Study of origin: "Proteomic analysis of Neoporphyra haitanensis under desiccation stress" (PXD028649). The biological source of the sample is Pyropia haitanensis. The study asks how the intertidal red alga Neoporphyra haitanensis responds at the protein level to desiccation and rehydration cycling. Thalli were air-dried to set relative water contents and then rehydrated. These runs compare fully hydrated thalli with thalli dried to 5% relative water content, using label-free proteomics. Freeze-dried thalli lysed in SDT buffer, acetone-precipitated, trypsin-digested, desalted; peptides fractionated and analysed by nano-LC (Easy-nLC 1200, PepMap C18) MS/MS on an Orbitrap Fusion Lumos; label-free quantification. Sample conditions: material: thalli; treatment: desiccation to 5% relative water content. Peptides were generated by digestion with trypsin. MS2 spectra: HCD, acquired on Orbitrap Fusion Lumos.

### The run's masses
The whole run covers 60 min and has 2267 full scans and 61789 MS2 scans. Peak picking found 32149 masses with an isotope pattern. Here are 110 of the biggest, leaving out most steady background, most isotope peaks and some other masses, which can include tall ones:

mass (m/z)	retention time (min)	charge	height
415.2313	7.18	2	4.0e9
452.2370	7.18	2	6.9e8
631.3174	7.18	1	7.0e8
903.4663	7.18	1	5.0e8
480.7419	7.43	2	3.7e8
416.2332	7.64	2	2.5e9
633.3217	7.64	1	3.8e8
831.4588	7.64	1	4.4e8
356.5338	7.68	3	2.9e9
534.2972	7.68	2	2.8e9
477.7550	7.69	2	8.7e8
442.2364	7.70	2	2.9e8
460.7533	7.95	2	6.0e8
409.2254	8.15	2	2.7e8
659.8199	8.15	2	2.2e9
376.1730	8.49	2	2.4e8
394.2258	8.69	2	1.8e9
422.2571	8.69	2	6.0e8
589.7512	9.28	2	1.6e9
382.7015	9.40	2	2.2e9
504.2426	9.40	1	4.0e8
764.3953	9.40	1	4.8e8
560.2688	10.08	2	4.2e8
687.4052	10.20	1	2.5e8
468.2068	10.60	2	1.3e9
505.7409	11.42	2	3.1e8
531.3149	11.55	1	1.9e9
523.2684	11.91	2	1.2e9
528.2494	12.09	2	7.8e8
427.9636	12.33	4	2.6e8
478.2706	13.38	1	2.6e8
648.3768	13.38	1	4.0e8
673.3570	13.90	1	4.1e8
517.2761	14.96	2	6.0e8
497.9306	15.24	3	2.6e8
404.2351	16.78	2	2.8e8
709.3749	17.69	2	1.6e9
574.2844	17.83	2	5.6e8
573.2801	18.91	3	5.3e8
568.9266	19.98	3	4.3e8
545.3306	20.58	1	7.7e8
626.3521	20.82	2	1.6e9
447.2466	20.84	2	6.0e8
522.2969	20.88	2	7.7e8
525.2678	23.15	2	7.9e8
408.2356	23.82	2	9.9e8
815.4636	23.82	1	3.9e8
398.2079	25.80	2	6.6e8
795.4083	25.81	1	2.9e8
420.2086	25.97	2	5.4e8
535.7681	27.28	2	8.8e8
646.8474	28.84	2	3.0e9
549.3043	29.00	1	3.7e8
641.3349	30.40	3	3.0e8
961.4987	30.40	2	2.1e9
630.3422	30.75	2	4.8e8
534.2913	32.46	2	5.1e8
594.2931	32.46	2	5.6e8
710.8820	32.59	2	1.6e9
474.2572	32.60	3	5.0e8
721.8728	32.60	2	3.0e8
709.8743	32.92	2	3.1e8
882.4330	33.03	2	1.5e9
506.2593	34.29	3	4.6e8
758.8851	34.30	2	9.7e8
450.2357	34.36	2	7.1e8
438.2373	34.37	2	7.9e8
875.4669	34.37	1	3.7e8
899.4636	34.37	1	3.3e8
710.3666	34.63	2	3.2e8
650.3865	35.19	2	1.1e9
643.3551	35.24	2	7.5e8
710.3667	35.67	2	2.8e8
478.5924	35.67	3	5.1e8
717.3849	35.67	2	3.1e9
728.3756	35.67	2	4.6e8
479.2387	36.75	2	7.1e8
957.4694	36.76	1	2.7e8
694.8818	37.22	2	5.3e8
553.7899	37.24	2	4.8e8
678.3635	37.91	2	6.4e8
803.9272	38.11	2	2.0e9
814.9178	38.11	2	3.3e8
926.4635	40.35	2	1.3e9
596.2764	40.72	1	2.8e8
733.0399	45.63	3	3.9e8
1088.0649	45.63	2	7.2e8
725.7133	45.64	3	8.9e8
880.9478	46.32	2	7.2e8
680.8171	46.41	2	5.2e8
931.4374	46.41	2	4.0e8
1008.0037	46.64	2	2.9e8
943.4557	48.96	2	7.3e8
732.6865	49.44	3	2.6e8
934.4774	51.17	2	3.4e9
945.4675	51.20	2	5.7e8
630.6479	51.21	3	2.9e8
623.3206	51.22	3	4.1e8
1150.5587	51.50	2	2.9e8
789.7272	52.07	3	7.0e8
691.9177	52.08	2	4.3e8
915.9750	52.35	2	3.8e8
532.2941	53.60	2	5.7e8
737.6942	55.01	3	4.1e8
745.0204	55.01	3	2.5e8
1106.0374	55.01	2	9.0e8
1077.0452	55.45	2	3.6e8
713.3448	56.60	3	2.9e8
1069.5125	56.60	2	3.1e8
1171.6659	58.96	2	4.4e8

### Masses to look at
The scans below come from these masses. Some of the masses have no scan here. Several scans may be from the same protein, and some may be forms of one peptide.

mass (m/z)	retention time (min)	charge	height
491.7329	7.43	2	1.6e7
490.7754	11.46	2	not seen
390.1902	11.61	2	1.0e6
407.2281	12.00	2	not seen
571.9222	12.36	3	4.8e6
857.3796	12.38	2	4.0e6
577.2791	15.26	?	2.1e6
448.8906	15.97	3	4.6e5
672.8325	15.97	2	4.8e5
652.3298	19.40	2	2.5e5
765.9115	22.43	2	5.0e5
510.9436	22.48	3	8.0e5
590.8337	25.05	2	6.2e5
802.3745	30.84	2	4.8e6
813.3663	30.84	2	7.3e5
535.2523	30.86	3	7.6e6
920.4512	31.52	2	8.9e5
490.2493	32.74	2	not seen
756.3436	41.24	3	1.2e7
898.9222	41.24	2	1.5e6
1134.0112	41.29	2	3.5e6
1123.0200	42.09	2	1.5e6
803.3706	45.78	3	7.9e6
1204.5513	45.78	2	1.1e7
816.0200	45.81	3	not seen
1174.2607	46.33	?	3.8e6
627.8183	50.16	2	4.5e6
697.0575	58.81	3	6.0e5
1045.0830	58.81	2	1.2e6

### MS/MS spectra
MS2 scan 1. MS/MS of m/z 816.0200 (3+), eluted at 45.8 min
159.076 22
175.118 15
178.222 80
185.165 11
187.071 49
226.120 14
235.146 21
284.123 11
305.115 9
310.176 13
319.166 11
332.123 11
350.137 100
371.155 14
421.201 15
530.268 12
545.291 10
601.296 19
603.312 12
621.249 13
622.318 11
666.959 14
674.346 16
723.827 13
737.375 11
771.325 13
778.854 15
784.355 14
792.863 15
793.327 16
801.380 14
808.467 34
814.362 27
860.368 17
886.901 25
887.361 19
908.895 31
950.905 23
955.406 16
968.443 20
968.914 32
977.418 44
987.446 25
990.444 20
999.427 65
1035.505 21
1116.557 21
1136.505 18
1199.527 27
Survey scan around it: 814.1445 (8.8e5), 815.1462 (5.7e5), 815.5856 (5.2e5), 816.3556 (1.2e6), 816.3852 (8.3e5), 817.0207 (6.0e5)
Fragment ions:
310.18,y2 +KY
530.27,y4 +GY
601.30,y5 +A
814.36,y15²⁺
950.91,y18²⁺ +GSE
999.43,y19²⁺ +P
187.07,b2 +GE
350.14,b3 +Y
860.37,y7-NH3
1116.56,y10-H2O
332.12,b3-H2O
159.08,a2
371.16,internal PGSE
Best candidate: GEYVPGSEPTADAVGTFEAGYKY and a calcium ion in place of two protons (+37.947 Da), position not fixed by the fragments (prob. 40%)
Protein: Uncharacterized protein (I4F81_004202, A0ACC3BV45, Pyropia yezoensis), if the peptide is right

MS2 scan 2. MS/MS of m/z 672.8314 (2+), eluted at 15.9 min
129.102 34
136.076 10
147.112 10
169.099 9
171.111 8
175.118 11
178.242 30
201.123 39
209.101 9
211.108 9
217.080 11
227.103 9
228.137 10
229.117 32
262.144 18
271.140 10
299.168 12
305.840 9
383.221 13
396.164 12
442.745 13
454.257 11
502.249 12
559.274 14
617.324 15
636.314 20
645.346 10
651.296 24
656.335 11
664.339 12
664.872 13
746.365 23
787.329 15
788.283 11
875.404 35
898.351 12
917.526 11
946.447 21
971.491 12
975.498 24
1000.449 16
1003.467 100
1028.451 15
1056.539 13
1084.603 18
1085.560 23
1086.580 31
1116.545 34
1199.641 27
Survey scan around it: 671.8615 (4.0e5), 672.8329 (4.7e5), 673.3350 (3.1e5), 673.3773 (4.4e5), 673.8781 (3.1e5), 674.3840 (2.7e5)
Fragment ions:
175.12,y1 +R
383.22,y3 +HA
454.26,y4 +A
617.32,y5 +Y
746.37,y6 +E
875.40,y7 +E
946.45,y8 +A
1003.47,y9 +G
1116.55,y10 +I
229.12,b2 +EV
211.11,b2-H2O
201.12,a2
136.08,imm(Y)
Best candidate: EVIGAEEYAHAR (prob. 99%)
Protein: Uncharacterized protein (I4F81_010497, A0ACC3CD36, Pyropia yezoensis)

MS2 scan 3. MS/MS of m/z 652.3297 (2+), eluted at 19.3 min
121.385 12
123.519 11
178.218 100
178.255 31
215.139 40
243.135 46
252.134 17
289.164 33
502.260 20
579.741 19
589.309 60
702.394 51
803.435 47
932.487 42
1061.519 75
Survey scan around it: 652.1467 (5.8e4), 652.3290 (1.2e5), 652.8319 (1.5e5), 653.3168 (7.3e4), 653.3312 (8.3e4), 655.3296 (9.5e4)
Fragment ions:
289.16,y3 +GGR
589.31,y6 +SNV
702.39,y7 +L
803.44,y8 +T
932.49,y9 +E
1061.52,y10 +E
243.14,b2 +LE
215.14,a2
Best candidate: LEEETLSNVGGR (prob. 99%)
Protein: Uncharacterized protein (I4F81_008824, A0ACC3C8N0, Pyropia yezoensis)

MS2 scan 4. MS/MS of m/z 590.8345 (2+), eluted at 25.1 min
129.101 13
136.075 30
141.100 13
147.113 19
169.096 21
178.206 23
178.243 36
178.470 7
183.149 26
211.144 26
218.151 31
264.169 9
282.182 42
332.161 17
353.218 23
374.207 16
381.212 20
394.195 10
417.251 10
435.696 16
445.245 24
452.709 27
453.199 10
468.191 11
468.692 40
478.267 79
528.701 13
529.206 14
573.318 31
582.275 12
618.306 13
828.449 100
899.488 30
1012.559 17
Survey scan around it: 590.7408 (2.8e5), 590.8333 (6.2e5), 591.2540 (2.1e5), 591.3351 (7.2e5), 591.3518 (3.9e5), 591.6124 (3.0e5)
Fragment ions:
147.11,y1 +K
618.31,y5
828.45,y7 +PI
899.49,y8 +A
1012.56,y9 +L
169.10,b2 +AP
282.18,b3 +L
353.22,b4 +A
129.10,y1-H2O
264.17,b3-H2O
141.10,a2
Best candidate: APLAPIVQDEK (prob. 99%)
Protein: Uncharacterized protein (I4F81_006861, A0ACC3C365, Pyropia yezoensis)

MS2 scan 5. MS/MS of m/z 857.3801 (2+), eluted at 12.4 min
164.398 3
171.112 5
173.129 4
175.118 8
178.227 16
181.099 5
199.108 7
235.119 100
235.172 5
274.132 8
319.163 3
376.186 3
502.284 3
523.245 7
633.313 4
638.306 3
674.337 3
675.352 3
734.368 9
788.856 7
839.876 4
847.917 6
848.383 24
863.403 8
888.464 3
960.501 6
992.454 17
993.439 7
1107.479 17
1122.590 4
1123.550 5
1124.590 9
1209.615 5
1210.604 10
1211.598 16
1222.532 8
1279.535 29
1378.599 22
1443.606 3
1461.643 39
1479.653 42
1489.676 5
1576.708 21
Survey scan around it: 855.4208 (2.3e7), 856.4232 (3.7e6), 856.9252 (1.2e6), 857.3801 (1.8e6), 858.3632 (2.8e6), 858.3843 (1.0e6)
Fragment ions:
175.12,y1 +R
502.28,y4 +NNV
633.31,y5 +M
734.37,y6 +T
863.40,y7 +E
992.45,y8 +E
1107.48,y9 +D
1222.53,y10 +D
1279.54,y11 +G
1378.60,y12 +V
1479.65,y13 +T
1576.71,y14 +P
788.86,y14²⁺
235.12,b2 +HP
1461.64,y13-H2O
848.38,precursor-H2O²⁺
171.11,internal PT-CO
181.10,internal PT-H2O
199.11,internal PT
Best candidate: HPTVGDDEETMNNVR (prob. 99%)
Protein: Uncharacterized protein (I4F81_010504, A0ACC3CCW0, Pyropia yezoensis)

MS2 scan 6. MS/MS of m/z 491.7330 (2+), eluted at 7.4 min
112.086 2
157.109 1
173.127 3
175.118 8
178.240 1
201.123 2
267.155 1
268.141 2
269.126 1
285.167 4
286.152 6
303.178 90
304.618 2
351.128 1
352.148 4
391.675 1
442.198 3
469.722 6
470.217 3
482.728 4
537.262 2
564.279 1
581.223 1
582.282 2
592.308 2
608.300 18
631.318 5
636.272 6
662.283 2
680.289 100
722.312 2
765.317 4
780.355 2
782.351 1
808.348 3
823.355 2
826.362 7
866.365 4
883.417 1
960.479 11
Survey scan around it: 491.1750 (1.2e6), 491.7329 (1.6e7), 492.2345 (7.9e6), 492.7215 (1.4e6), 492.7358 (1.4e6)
Fragment ions:
175.12,y1 +R
303.18,y2 +Q
631.32,y6
782.35,y7 +E[Cation:Na]
391.68,y7²⁺
442.20,y8²⁺ +T
201.12,b2 +VT
352.15,b3 +E[Cation:Na]
680.29,b7
808.35,b8 +Q
157.11,y1-H2O
285.17,y2-H2O
286.15,y2-NH3
765.32,y7-NH3
866.37,y8-NH3
662.28,b7-H2O
173.13,a2
780.36,a8
482.73,precursor-H2O²⁺
112.09,imm(R-NH3)
Best candidate: VTEGGVDQR plus a sodium ion in place of a proton (+21.982 Da), site not determined (prob. 90%)
Protein: Ferredoxin (petF, M9PQZ9, Pyropia haitanensis)

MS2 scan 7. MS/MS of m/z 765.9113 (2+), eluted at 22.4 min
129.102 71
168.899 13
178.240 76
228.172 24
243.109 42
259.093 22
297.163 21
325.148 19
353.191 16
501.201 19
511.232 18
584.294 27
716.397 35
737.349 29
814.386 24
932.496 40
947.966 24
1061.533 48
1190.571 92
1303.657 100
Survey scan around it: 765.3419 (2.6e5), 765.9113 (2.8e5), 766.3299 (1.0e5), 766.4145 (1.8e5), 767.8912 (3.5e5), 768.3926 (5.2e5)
Fragment ions:
1061.53,y10
1190.57,y11 +E
1303.66,y12 +L
228.17,b2 +VK
259.09,internal EE
Best candidate: VKLEEETLSNVGGR (prob. 90%)
Protein: Uncharacterized protein (I4F81_008824, A0ACC3C8N0, Pyropia yezoensis)

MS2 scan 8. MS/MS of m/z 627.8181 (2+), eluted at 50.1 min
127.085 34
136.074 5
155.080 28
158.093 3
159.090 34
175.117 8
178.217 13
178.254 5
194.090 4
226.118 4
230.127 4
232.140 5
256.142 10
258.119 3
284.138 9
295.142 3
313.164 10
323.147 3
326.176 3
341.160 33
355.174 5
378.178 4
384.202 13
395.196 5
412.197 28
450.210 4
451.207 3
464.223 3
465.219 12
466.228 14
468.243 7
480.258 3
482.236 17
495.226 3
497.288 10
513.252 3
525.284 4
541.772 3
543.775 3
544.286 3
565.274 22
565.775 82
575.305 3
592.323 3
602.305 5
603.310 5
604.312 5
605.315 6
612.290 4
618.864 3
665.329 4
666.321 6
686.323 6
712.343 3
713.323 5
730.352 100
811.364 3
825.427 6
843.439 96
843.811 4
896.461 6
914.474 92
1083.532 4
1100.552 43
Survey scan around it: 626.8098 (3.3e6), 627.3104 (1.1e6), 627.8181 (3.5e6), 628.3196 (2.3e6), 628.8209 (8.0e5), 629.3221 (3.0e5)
Fragment ions:
175.12,y1 +R
232.14,y2 +G
482.24,y4 +SY
730.35,y6 +TF
843.44,y7 +L
914.47,y8 +A
1100.55,y9 +W
155.08,b2 +GP
341.16,b3 +W
412.20,b4 +A
525.28,b5 +L
158.09,y1-NH3
378.18,y3-NH3
464.22,y4-H2O
712.34,y6-H2O
713.32,y6-NH3
825.43,y7-H2O
896.46,y8-H2O
1083.53,y9-NH3
541.77,y9-H2O²⁺
323.15,b3-H2O
127.09,a2
313.16,a3
384.20,a4
497.29,a5
256.14,internal PW-CO
284.14,internal PW
355.17,internal PWA
136.07,imm(Y)
159.09,imm(W)
Best candidate: GPWALTFSYGR (prob. 99%)
Protein: Uncharacterized protein (I4F81_004202, A0ACC3BV45, Pyropia yezoensis)

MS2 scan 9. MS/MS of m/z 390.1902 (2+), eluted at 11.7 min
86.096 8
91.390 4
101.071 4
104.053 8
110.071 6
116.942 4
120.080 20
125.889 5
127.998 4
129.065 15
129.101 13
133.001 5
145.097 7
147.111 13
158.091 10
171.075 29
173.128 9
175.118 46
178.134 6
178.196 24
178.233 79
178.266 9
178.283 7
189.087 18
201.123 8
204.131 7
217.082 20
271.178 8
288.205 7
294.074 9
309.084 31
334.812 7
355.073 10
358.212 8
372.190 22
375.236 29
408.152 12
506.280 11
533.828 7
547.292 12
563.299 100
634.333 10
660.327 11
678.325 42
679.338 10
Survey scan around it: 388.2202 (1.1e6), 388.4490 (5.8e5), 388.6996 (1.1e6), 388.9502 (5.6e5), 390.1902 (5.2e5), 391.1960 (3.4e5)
Fragment ions:
175.12,y1 +R
288.21,y2 +I
375.24,y3 +S
506.28,y4 +M
563.30,y5 +G
678.33,y6 +D
217.08,b2 +TD
158.09,y1-NH3
271.18,y2-NH3
358.21,y3-NH3
189.09,a2
173.13,internal SI-CO
201.12,internal SI
86.10,imm(L/I)
104.05,imm(M)
Best candidate: TDGMSIR (prob. 99%)
Protein: Large ribosomal subunit protein uL14c (rpl14, M9PRS7, Pyropia haitanensis)

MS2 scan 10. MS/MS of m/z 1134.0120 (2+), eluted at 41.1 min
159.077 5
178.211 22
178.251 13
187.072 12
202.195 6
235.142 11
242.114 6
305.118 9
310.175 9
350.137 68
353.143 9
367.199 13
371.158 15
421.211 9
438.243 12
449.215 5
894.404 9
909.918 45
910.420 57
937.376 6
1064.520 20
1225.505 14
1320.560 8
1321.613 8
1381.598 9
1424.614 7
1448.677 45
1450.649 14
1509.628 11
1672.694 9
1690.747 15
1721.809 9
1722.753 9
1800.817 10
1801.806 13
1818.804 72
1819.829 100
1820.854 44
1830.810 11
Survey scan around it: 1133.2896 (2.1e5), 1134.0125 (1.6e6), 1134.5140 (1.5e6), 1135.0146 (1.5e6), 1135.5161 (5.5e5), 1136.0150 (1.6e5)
Fragment ions:
310.18,y2 +YK
367.20,y3 +G
438.24,y4 +A
894.40,y8
1064.52,y10 +AV
1448.68,y14
1818.80,y18
909.92,y18²⁺
187.07,b2 +GE
350.14,b3 +Y
421.21,y4-NH3
1800.82,y18-H2O
1801.81,y18-NH3
159.08,a2
242.11,internal PGS
371.16,internal PGSE
910.42,y18²⁺+i
Best candidate: GEYVPGSEPTADAVGTFEAGYK with a sodium ion in place of a proton (+21.982 Da) (unlocalised) (prob. 40%)
Protein: Uncharacterized protein (I4F81_004202, A0ACC3BV45, Pyropia yezoensis), if the peptide is right

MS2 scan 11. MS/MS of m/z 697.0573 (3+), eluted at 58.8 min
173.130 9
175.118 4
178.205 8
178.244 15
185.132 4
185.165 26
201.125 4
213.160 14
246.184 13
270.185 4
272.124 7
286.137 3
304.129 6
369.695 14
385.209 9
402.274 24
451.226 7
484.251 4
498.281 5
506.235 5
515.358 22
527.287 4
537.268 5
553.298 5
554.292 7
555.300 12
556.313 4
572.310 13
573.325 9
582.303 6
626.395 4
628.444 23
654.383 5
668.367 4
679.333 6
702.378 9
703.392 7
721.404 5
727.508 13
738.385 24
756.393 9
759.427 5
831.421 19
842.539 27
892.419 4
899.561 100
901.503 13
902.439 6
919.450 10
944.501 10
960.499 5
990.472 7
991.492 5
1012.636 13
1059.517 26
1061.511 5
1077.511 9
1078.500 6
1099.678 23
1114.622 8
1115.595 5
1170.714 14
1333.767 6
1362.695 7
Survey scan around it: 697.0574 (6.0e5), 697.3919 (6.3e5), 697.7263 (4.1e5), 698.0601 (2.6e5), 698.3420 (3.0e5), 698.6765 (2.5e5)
Fragment ions:
246.18,y2 +VK
173.13,y3²⁺ +V
402.27,y4 +G
515.36,y5 +I
628.44,y6 +I
727.51,y7 +V
842.54,y8 +D
899.56,y9 +G
1012.64,y10 +I
1099.68,y11 +S
1170.71,y12 +A
1333.77,y13 +Y
759.43,y15²⁺ +PS
213.16,b2 +VL
270.19,b3 +G
572.31,b6 +TSN
756.39,b8 +PS
919.45,b9 +Y
990.47,b10 +A
1077.51,b11 +S
901.50,y18-H2O²⁺
554.29,b6-H2O
738.39,b8-H2O
902.44,b9-NH3
1059.52,b11-H2O
185.17,a2
201.13,internal SI
272.12,internal GDV
385.21,internal IGDV
Best candidate: VLGTSNPSYASIGDVIIGVVK (prob. 99%)
Protein: Large ribosomal subunit protein uL14c (rpl14, M9PRS7, Pyropia haitanensis)

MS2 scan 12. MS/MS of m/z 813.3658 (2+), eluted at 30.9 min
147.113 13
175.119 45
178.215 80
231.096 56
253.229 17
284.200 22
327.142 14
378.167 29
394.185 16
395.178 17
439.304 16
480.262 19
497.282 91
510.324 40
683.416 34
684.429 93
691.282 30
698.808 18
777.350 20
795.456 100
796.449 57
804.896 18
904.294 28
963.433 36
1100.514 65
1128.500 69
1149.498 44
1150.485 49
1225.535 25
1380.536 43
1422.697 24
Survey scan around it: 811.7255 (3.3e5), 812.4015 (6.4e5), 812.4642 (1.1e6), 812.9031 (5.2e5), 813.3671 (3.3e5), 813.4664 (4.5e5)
Fragment ions:
147.11,y1 +K
777.35,y7
1149.50,y10 +WAD
231.10,b2 +TE
378.17,b3 +F
1380.54,b12
480.26,y4-H2O
Best candidate: TEFVWADGAEHDVK and a sodium ion in place of a proton (+21.982 Da), position not fixed by the fragments (prob. 90%)
Protein: Uncharacterized protein (I4F81_010504, A0ACC3CCW0, Pyropia yezoensis)

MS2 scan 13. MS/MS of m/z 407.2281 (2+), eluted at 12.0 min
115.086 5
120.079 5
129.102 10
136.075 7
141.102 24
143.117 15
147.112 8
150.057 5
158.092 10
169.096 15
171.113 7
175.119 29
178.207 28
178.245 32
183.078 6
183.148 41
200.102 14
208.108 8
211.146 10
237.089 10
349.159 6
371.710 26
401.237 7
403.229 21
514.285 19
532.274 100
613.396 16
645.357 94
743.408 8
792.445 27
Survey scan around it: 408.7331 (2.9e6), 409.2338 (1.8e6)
Fragment ions:
175.12,y1 +R
403.23,y3 +VE
532.27,y4 +E
645.36,y5 +I
371.71,y6²⁺ +P
169.10,b2 +AP
158.09,y1-NH3
141.10,a2
183.15,internal PI-CO
211.15,internal PI
Best candidate: APIEVER (prob. 90%)
Protein: Uncharacterized protein (I4F81_008114, A0ACC3C633, Pyropia yezoensis)

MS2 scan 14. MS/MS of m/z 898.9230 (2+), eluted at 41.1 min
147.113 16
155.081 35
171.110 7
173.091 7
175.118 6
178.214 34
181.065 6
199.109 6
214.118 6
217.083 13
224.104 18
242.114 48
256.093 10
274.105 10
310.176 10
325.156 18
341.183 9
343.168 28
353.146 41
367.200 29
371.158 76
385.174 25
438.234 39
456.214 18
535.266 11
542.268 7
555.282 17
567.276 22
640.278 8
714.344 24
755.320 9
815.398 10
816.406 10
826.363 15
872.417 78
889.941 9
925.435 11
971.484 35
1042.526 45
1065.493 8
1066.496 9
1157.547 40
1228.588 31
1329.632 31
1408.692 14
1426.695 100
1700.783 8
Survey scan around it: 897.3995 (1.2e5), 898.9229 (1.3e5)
Fragment ions:
147.11,y1 +K
310.18,y2 +Y
367.20,y3 +G
438.23,y4 +A
567.28,y5 +E
714.34,y6 +F
815.40,y7 +T
872.42,y8 +G
971.48,y9 +V
1042.53,y10 +A
1157.55,y11 +D
1228.59,y12 +A
1329.63,y13 +T
1426.70,y14 +P
155.08,b2 +PG
242.11,b3 +S
371.16,b4 +E
755.32,b8
826.36,b9 +A
925.44,b10 +V
1408.69,y14-H2O
224.10,b3-H2O
353.15,b4-H2O
1065.49,b12-H2O
214.12,a3
173.09,internal TA
199.11,internal PT
217.08,internal SE
256.09,internal GSE-H2O
274.11,internal GSE
385.17,internal PTAD
555.28,internal PTADAV
816.41,y7+i
1066.50,b12-H2O+i
Best candidate: PGSEPTADAVGTFEAGYK (prob. 99%)
Protein: Uncharacterized protein (I4F81_004202, A0ACC3BV45, Pyropia yezoensis)

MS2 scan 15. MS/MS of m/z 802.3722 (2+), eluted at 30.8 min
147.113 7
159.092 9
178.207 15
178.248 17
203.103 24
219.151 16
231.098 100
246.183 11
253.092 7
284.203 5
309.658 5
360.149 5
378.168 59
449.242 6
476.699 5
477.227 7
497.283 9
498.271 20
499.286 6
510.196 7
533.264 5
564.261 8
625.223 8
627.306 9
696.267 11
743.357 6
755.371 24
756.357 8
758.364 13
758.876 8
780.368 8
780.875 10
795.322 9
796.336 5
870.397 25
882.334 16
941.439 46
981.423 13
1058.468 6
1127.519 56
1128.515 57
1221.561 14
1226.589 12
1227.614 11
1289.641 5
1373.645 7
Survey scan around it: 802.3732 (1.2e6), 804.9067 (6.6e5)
Against scan 12, this peptide measures about 21.99 Da lighter. Recurring here: that scan's b2, b3 and y1. Moved by the same mass: scan 12's y7 to 755.37, y10 to 1127.52.
Fragment ions:
147.11,y1 +K
246.18,y2 +V
498.27,y4 +HD
627.31,y5 +E
755.37,y7 +GA
870.40,y8 +D
941.44,y9 +A
1127.52,y10 +W
564.26,y10²⁺
1226.59,y11 +V
1373.65,y12 +F
231.10,b2 +TE
378.17,b3 +F
477.23,b4 +V
360.15,b3-H2O
203.10,a2
449.24,a4
253.09,internal HD
159.09,imm(W)
1128.52,y10+i
Best candidate: TEFVWADGAEHDVK (prob. 99%)
Protein: Uncharacterized protein (I4F81_010504, A0ACC3CCW0, Pyropia yezoensis)

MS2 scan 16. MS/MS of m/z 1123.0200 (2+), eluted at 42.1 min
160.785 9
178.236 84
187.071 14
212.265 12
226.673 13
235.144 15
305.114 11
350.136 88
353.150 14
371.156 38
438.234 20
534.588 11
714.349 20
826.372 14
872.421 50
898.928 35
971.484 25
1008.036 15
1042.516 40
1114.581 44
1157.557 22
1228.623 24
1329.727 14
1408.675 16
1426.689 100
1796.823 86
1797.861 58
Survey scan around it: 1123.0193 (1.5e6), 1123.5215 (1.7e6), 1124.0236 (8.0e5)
Relative to scan 14, this peptide measures about 448.19 Da heavier. Shared peaks include that scan's y4, y6, y8, y9, y10, y11 and y14.
Fragment ions:
438.23,y4
714.35,y6 +FE
872.42,y8 +GT
971.48,y9 +V
1042.52,y10 +A
1157.56,y11 +D
1426.69,y14 +PTA
1796.82,y18
898.93,y18²⁺
187.07,b2 +GE
350.14,b3 +Y
1408.68,y14-H2O
371.16,internal PGSE
Best candidate: GEYVPGSEPTADAVGTFEAGYK (prob. 90%)
Protein: Uncharacterized protein (I4F81_004202, A0ACC3BV45, Pyropia yezoensis)

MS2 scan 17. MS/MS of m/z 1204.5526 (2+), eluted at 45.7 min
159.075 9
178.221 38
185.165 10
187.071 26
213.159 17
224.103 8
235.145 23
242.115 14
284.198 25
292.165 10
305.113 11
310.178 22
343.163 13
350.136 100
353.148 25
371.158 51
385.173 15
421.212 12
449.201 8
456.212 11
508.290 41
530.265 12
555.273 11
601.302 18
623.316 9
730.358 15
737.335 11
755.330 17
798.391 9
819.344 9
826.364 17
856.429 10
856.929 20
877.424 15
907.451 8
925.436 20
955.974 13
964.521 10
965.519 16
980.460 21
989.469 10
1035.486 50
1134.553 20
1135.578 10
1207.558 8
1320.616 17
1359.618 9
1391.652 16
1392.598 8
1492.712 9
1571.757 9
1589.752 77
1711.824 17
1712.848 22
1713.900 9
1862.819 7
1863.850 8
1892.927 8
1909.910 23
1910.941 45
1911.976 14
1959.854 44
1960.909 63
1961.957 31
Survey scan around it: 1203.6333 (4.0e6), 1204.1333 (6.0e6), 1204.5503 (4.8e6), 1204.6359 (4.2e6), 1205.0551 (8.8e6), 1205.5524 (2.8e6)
Relative to scan 16, this peptide measures about 163.07 Da heavier. Shared peaks include scan 16's b2 and b3. Shifted by that mass: scan 16's y4 to 601.30 (y5 here), y6 to 877.42 (y7 here), y8 to 1035.49 (y9 here), y9 to 1134.55 (y10 here), y11 to 1320.62 (y12 here).
Fragment ions:
310.18,y2 +KY
530.27,y4 +GY
601.30,y5 +A
877.42,y7 +FE
1035.49,y9 +GT
1134.55,y10 +V
1320.62,y12 +DA
1391.65,y13 +A
1492.71,y14 +T
1589.75,y15 +P
980.46,y19²⁺
187.07,b2 +GE
350.14,b3 +Y
449.20,b4 +V
819.34,b8
292.17,y2-H2O
456.21,y3-NH3
1571.76,y15-H2O
159.08,a2
421.21,a4
224.10,internal PGS-H2O
242.12,internal PGS
343.16,internal DAVG
371.16,internal PGSE
385.17,internal PTAD
Best candidate: GEYVPGSEPTADAVGTFEAGYKY (prob. 99%)
Protein: Uncharacterized protein (I4F81_004202, A0ACC3BV45, Pyropia yezoensis)

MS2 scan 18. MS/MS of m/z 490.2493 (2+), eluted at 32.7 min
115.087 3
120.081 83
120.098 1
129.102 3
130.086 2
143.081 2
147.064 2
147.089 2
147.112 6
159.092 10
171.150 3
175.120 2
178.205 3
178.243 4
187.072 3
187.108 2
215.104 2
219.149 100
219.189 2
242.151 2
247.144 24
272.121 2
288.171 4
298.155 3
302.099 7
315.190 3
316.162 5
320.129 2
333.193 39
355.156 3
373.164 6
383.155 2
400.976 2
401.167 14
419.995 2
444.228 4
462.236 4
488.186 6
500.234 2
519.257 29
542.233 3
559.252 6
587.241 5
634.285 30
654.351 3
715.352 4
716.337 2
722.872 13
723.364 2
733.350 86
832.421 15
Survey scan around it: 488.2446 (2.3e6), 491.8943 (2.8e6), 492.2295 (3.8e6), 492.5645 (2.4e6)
Fragment ions:
147.11,y1 +K
333.19,y2 +W
462.24,y3 +E
519.26,y4 +G
634.29,y5 +D
733.35,y6 +V
832.42,y7 +V
247.14,b2 +FV
129.10,y1-H2O
130.09,y1-NH3
316.16,y2-NH3
444.23,y3-H2O
219.15,a2
187.07,internal GE
187.11,internal VD-CO
215.10,internal VD
302.10,internal DGE
401.17,internal VDGE
120.08,imm(F)
159.09,imm(W)
Best candidate: FVVDGEWK (prob. 99%)
Protein: Uncharacterized protein (I4F81_010504, A0ACC3CCW0, Pyropia yezoensis)

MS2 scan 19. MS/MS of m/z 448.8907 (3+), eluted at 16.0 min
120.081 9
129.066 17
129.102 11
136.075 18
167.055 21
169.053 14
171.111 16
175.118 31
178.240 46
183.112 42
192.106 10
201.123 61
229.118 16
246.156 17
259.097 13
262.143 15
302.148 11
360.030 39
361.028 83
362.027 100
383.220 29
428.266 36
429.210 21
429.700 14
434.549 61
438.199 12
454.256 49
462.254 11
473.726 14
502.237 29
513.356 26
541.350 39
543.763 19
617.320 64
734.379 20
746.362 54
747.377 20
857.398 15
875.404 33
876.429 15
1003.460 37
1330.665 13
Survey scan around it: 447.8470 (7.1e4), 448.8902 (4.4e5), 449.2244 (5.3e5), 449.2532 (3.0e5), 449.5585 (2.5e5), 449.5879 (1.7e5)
Same neutral mass as scan 2, in a different charge state and at about the same time. Shared peaks include that scan's b2, y1, y3, y4, y5, y6, y7 and y9.
Fragment ions:
175.12,y1 +R
246.16,y2 +A
383.22,y3 +H
454.26,y4 +A
617.32,y5 +Y
746.36,y6 +E
875.40,y7 +E
438.20,y7²⁺
473.73,y8²⁺ +A
1003.46,y9 +G
502.24,y9²⁺
229.12,b2 +EV
857.40,y7-H2O
201.12,a2
136.08,imm(Y)
Best candidate: EVIGAEEYAHAR (prob. 99%)
Protein: Uncharacterized protein (I4F81_010497, A0ACC3CD36, Pyropia yezoensis)

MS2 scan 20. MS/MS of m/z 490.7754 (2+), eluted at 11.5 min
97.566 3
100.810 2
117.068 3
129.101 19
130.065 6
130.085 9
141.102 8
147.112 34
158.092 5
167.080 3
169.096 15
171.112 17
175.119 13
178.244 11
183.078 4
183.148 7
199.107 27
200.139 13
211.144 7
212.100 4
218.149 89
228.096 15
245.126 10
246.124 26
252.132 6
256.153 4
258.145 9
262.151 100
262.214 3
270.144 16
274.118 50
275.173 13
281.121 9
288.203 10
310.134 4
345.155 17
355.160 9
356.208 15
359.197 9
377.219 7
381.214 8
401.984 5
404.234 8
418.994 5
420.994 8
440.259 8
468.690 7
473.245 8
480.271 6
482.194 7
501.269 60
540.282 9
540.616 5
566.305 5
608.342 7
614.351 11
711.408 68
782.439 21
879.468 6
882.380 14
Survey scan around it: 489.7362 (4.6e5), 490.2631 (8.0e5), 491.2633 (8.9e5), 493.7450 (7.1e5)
Fragment ions:
147.11,y1 +K
275.17,y2 +Q
501.27,y4 +PE
614.35,y5 +L
711.41,y6 +P
356.21,y6²⁺
782.44,y7 +A
440.26,y8²⁺ +P
199.11,b2 +TP
270.14,b3 +A
129.10,y1-H2O
130.09,y1-NH3
258.15,y2-NH3
252.13,b3-H2O
171.11,a2
355.16,internal PEQ
Best candidate: TPAPLPEQK (prob. 99%)
Protein: Uncharacterized protein (I4F81_010504, A0ACC3CCW0, Pyropia yezoensis)

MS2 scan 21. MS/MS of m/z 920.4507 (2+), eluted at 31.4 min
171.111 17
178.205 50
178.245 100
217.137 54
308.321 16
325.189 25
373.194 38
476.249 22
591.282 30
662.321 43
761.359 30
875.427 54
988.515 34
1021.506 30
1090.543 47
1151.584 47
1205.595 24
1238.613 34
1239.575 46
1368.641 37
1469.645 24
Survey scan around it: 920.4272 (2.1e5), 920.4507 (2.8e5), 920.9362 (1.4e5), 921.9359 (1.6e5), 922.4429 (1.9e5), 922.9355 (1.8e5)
Fragment ions:
476.25,y5
591.28,y6 +D
662.32,y7 +A
875.43,y9 +NV
988.52,y10 +L
1151.58,y11 +Y
1238.61,y12 +S
373.19,b3 +MIQ
217.14,a2
Best candidate: MIQTQSYLNVADNSGAK (prob. 99%)
Protein: Large ribosomal subunit protein uL14c (rpl14, M9PRS7, Pyropia haitanensis)

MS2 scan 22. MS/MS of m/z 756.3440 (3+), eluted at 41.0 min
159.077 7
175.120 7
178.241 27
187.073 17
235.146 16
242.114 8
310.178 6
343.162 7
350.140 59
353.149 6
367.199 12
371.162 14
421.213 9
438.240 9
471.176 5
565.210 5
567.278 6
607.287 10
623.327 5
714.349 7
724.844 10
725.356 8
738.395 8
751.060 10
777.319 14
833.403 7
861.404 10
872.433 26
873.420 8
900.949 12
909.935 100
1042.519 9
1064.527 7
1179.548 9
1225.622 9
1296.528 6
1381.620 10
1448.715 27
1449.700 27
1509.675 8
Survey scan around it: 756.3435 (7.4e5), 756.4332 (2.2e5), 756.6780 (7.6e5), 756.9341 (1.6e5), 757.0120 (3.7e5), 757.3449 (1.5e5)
Relative to scan 16, this peptide measures about 21.98 Da heavier. Shared peaks include scan 16's b2, b3, y4, y6, y8 and y10. Moved by the same mass, divided by the ion's charge: scan 16's y11 to 1179.55, y18²⁺ to 909.94.
Fragment ions:
310.18,y2 +YK
367.20,y3 +G
438.24,y4 +A
567.28,y5 +E
714.35,y6 +F
872.43,y8 +GT
1042.52,y10 +AV
1179.55,y11 +D[Cation:Na]
724.84,y14²⁺ +PTA
861.40,y17²⁺ +GSE
909.94,y18²⁺ +P
187.07,b2 +GE
350.14,b3 +Y
1296.53,b13
421.21,y4-NH3
159.08,a2
242.11,internal PGS
371.16,internal PGSE
Best candidate: GEYVPGSEPTADAVGTFEAGYK with a sodium ion in place of a proton (+21.982 Da) (unlocalised) (prob. 90%)
Protein: Uncharacterized protein (I4F81_004202, A0ACC3BV45, Pyropia yezoensis)

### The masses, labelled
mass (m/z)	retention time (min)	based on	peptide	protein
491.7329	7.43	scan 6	VTEGGVDQR + a sodium ion in place of a proton (+21.982 Da) (site open)	petF
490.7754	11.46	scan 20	TPAPLPEQK	Uncharacterized protein (A0ACC3CCW0)
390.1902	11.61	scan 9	TDGMSIR	rpl14
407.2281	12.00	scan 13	APIEVER	Uncharacterized protein (A0ACC3C633)
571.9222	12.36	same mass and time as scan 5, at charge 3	HPTVGDDEETMNNVR	Uncharacterized protein (A0ACC3CCW0)
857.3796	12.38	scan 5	HPTVGDDEETMNNVR	Uncharacterized protein (A0ACC3CCW0)
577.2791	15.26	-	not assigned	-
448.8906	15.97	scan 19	EVIGAEEYAHAR	Uncharacterized protein (A0ACC3CD36)
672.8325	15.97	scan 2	EVIGAEEYAHAR	Uncharacterized protein (A0ACC3CD36)
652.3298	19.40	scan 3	LEEETLSNVGGR	Uncharacterized protein (A0ACC3C8N0)
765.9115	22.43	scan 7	VKLEEETLSNVGGR	Uncharacterized protein (A0ACC3C8N0)
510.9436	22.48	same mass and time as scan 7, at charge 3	VKLEEETLSNVGGR	Uncharacterized protein (A0ACC3C8N0)
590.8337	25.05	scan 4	APLAPIVQDEK	Uncharacterized protein (A0ACC3C365)
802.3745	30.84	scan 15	TEFVWADGAEHDVK	Uncharacterized protein (A0ACC3CCW0)
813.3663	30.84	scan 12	TEFVWADGAEHDVK with a sodium ion in place of a proton (+21.982 Da) (unlocalised)	Uncharacterized protein (A0ACC3CCW0)
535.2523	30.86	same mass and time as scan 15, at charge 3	TEFVWADGAEHDVK	Uncharacterized protein (A0ACC3CCW0)
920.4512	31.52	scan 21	MIQTQSYLNVADNSGAK	rpl14
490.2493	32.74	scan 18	FVVDGEWK	Uncharacterized protein (A0ACC3CCW0)
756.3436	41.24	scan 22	GEYVPGSEPTADAVGTFEAGYK + a sodium ion in place of a proton (+21.982 Da) (site open)	Uncharacterized protein (A0ACC3BV45)
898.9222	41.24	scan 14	PGSEPTADAVGTFEAGYK	Uncharacterized protein (A0ACC3BV45)
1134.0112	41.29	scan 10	GEYVPGSEPTADAVGTFEAGYK, carrying a sodium ion in place of a proton (+21.982 Da) at an undetermined site (only a guess)	Uncharacterized protein (A0ACC3BV45), if the peptide is right
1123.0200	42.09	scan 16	GEYVPGSEPTADAVGTFEAGYK	Uncharacterized protein (A0ACC3BV45)
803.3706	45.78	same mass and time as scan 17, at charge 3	GEYVPGSEPTADAVGTFEAGYKY	Uncharacterized protein (A0ACC3BV45)
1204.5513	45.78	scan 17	GEYVPGSEPTADAVGTFEAGYKY	Uncharacterized protein (A0ACC3BV45)
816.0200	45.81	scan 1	GEYVPGSEPTADAVGTFEAGYKY plus a calcium ion in place of two protons (+37.947 Da), site not determined (only a guess)	Uncharacterized protein (A0ACC3BV45), if the peptide is right
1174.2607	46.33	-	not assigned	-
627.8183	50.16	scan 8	GPWALTFSYGR	Uncharacterized protein (A0ACC3BV45)
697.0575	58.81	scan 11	VLGTSNPSYASIGDVIIGVVK	rpl14
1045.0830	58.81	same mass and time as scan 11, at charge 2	VLGTSNPSYASIGDVIIGVVK	rpl14

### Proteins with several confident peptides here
- Scans 3 and 7: 2 peptides of Uncharacterized protein (I4F81_008824, A0ACC3C8N0, Pyropia yezoensis). These scans cover residues 117-130 of its 225 residues.
- Scans 5, 12, 15, 18 and 20: 4 peptides of Uncharacterized protein (I4F81_010504, A0ACC3CCW0, Pyropia yezoensis). These scans cover residues 102-115, 151-158, 163-177 and 204-212 of its 219 residues.
- Scans 8, 14, 16, 17 and 22: 4 peptides of Uncharacterized protein (I4F81_004202, A0ACC3BV45, Pyropia yezoensis). These scans cover residues 344-354 and 391-413 of its 413 residues. Scans 1 and 10 may belong here too.
- Scans 9, 11 and 21: 3 peptides of Large ribosomal subunit protein uL14c (rpl14, M9PRS7, Pyropia haitanensis). These scans cover residues 1-17, 24-44 and 72-78 of its 122 residues.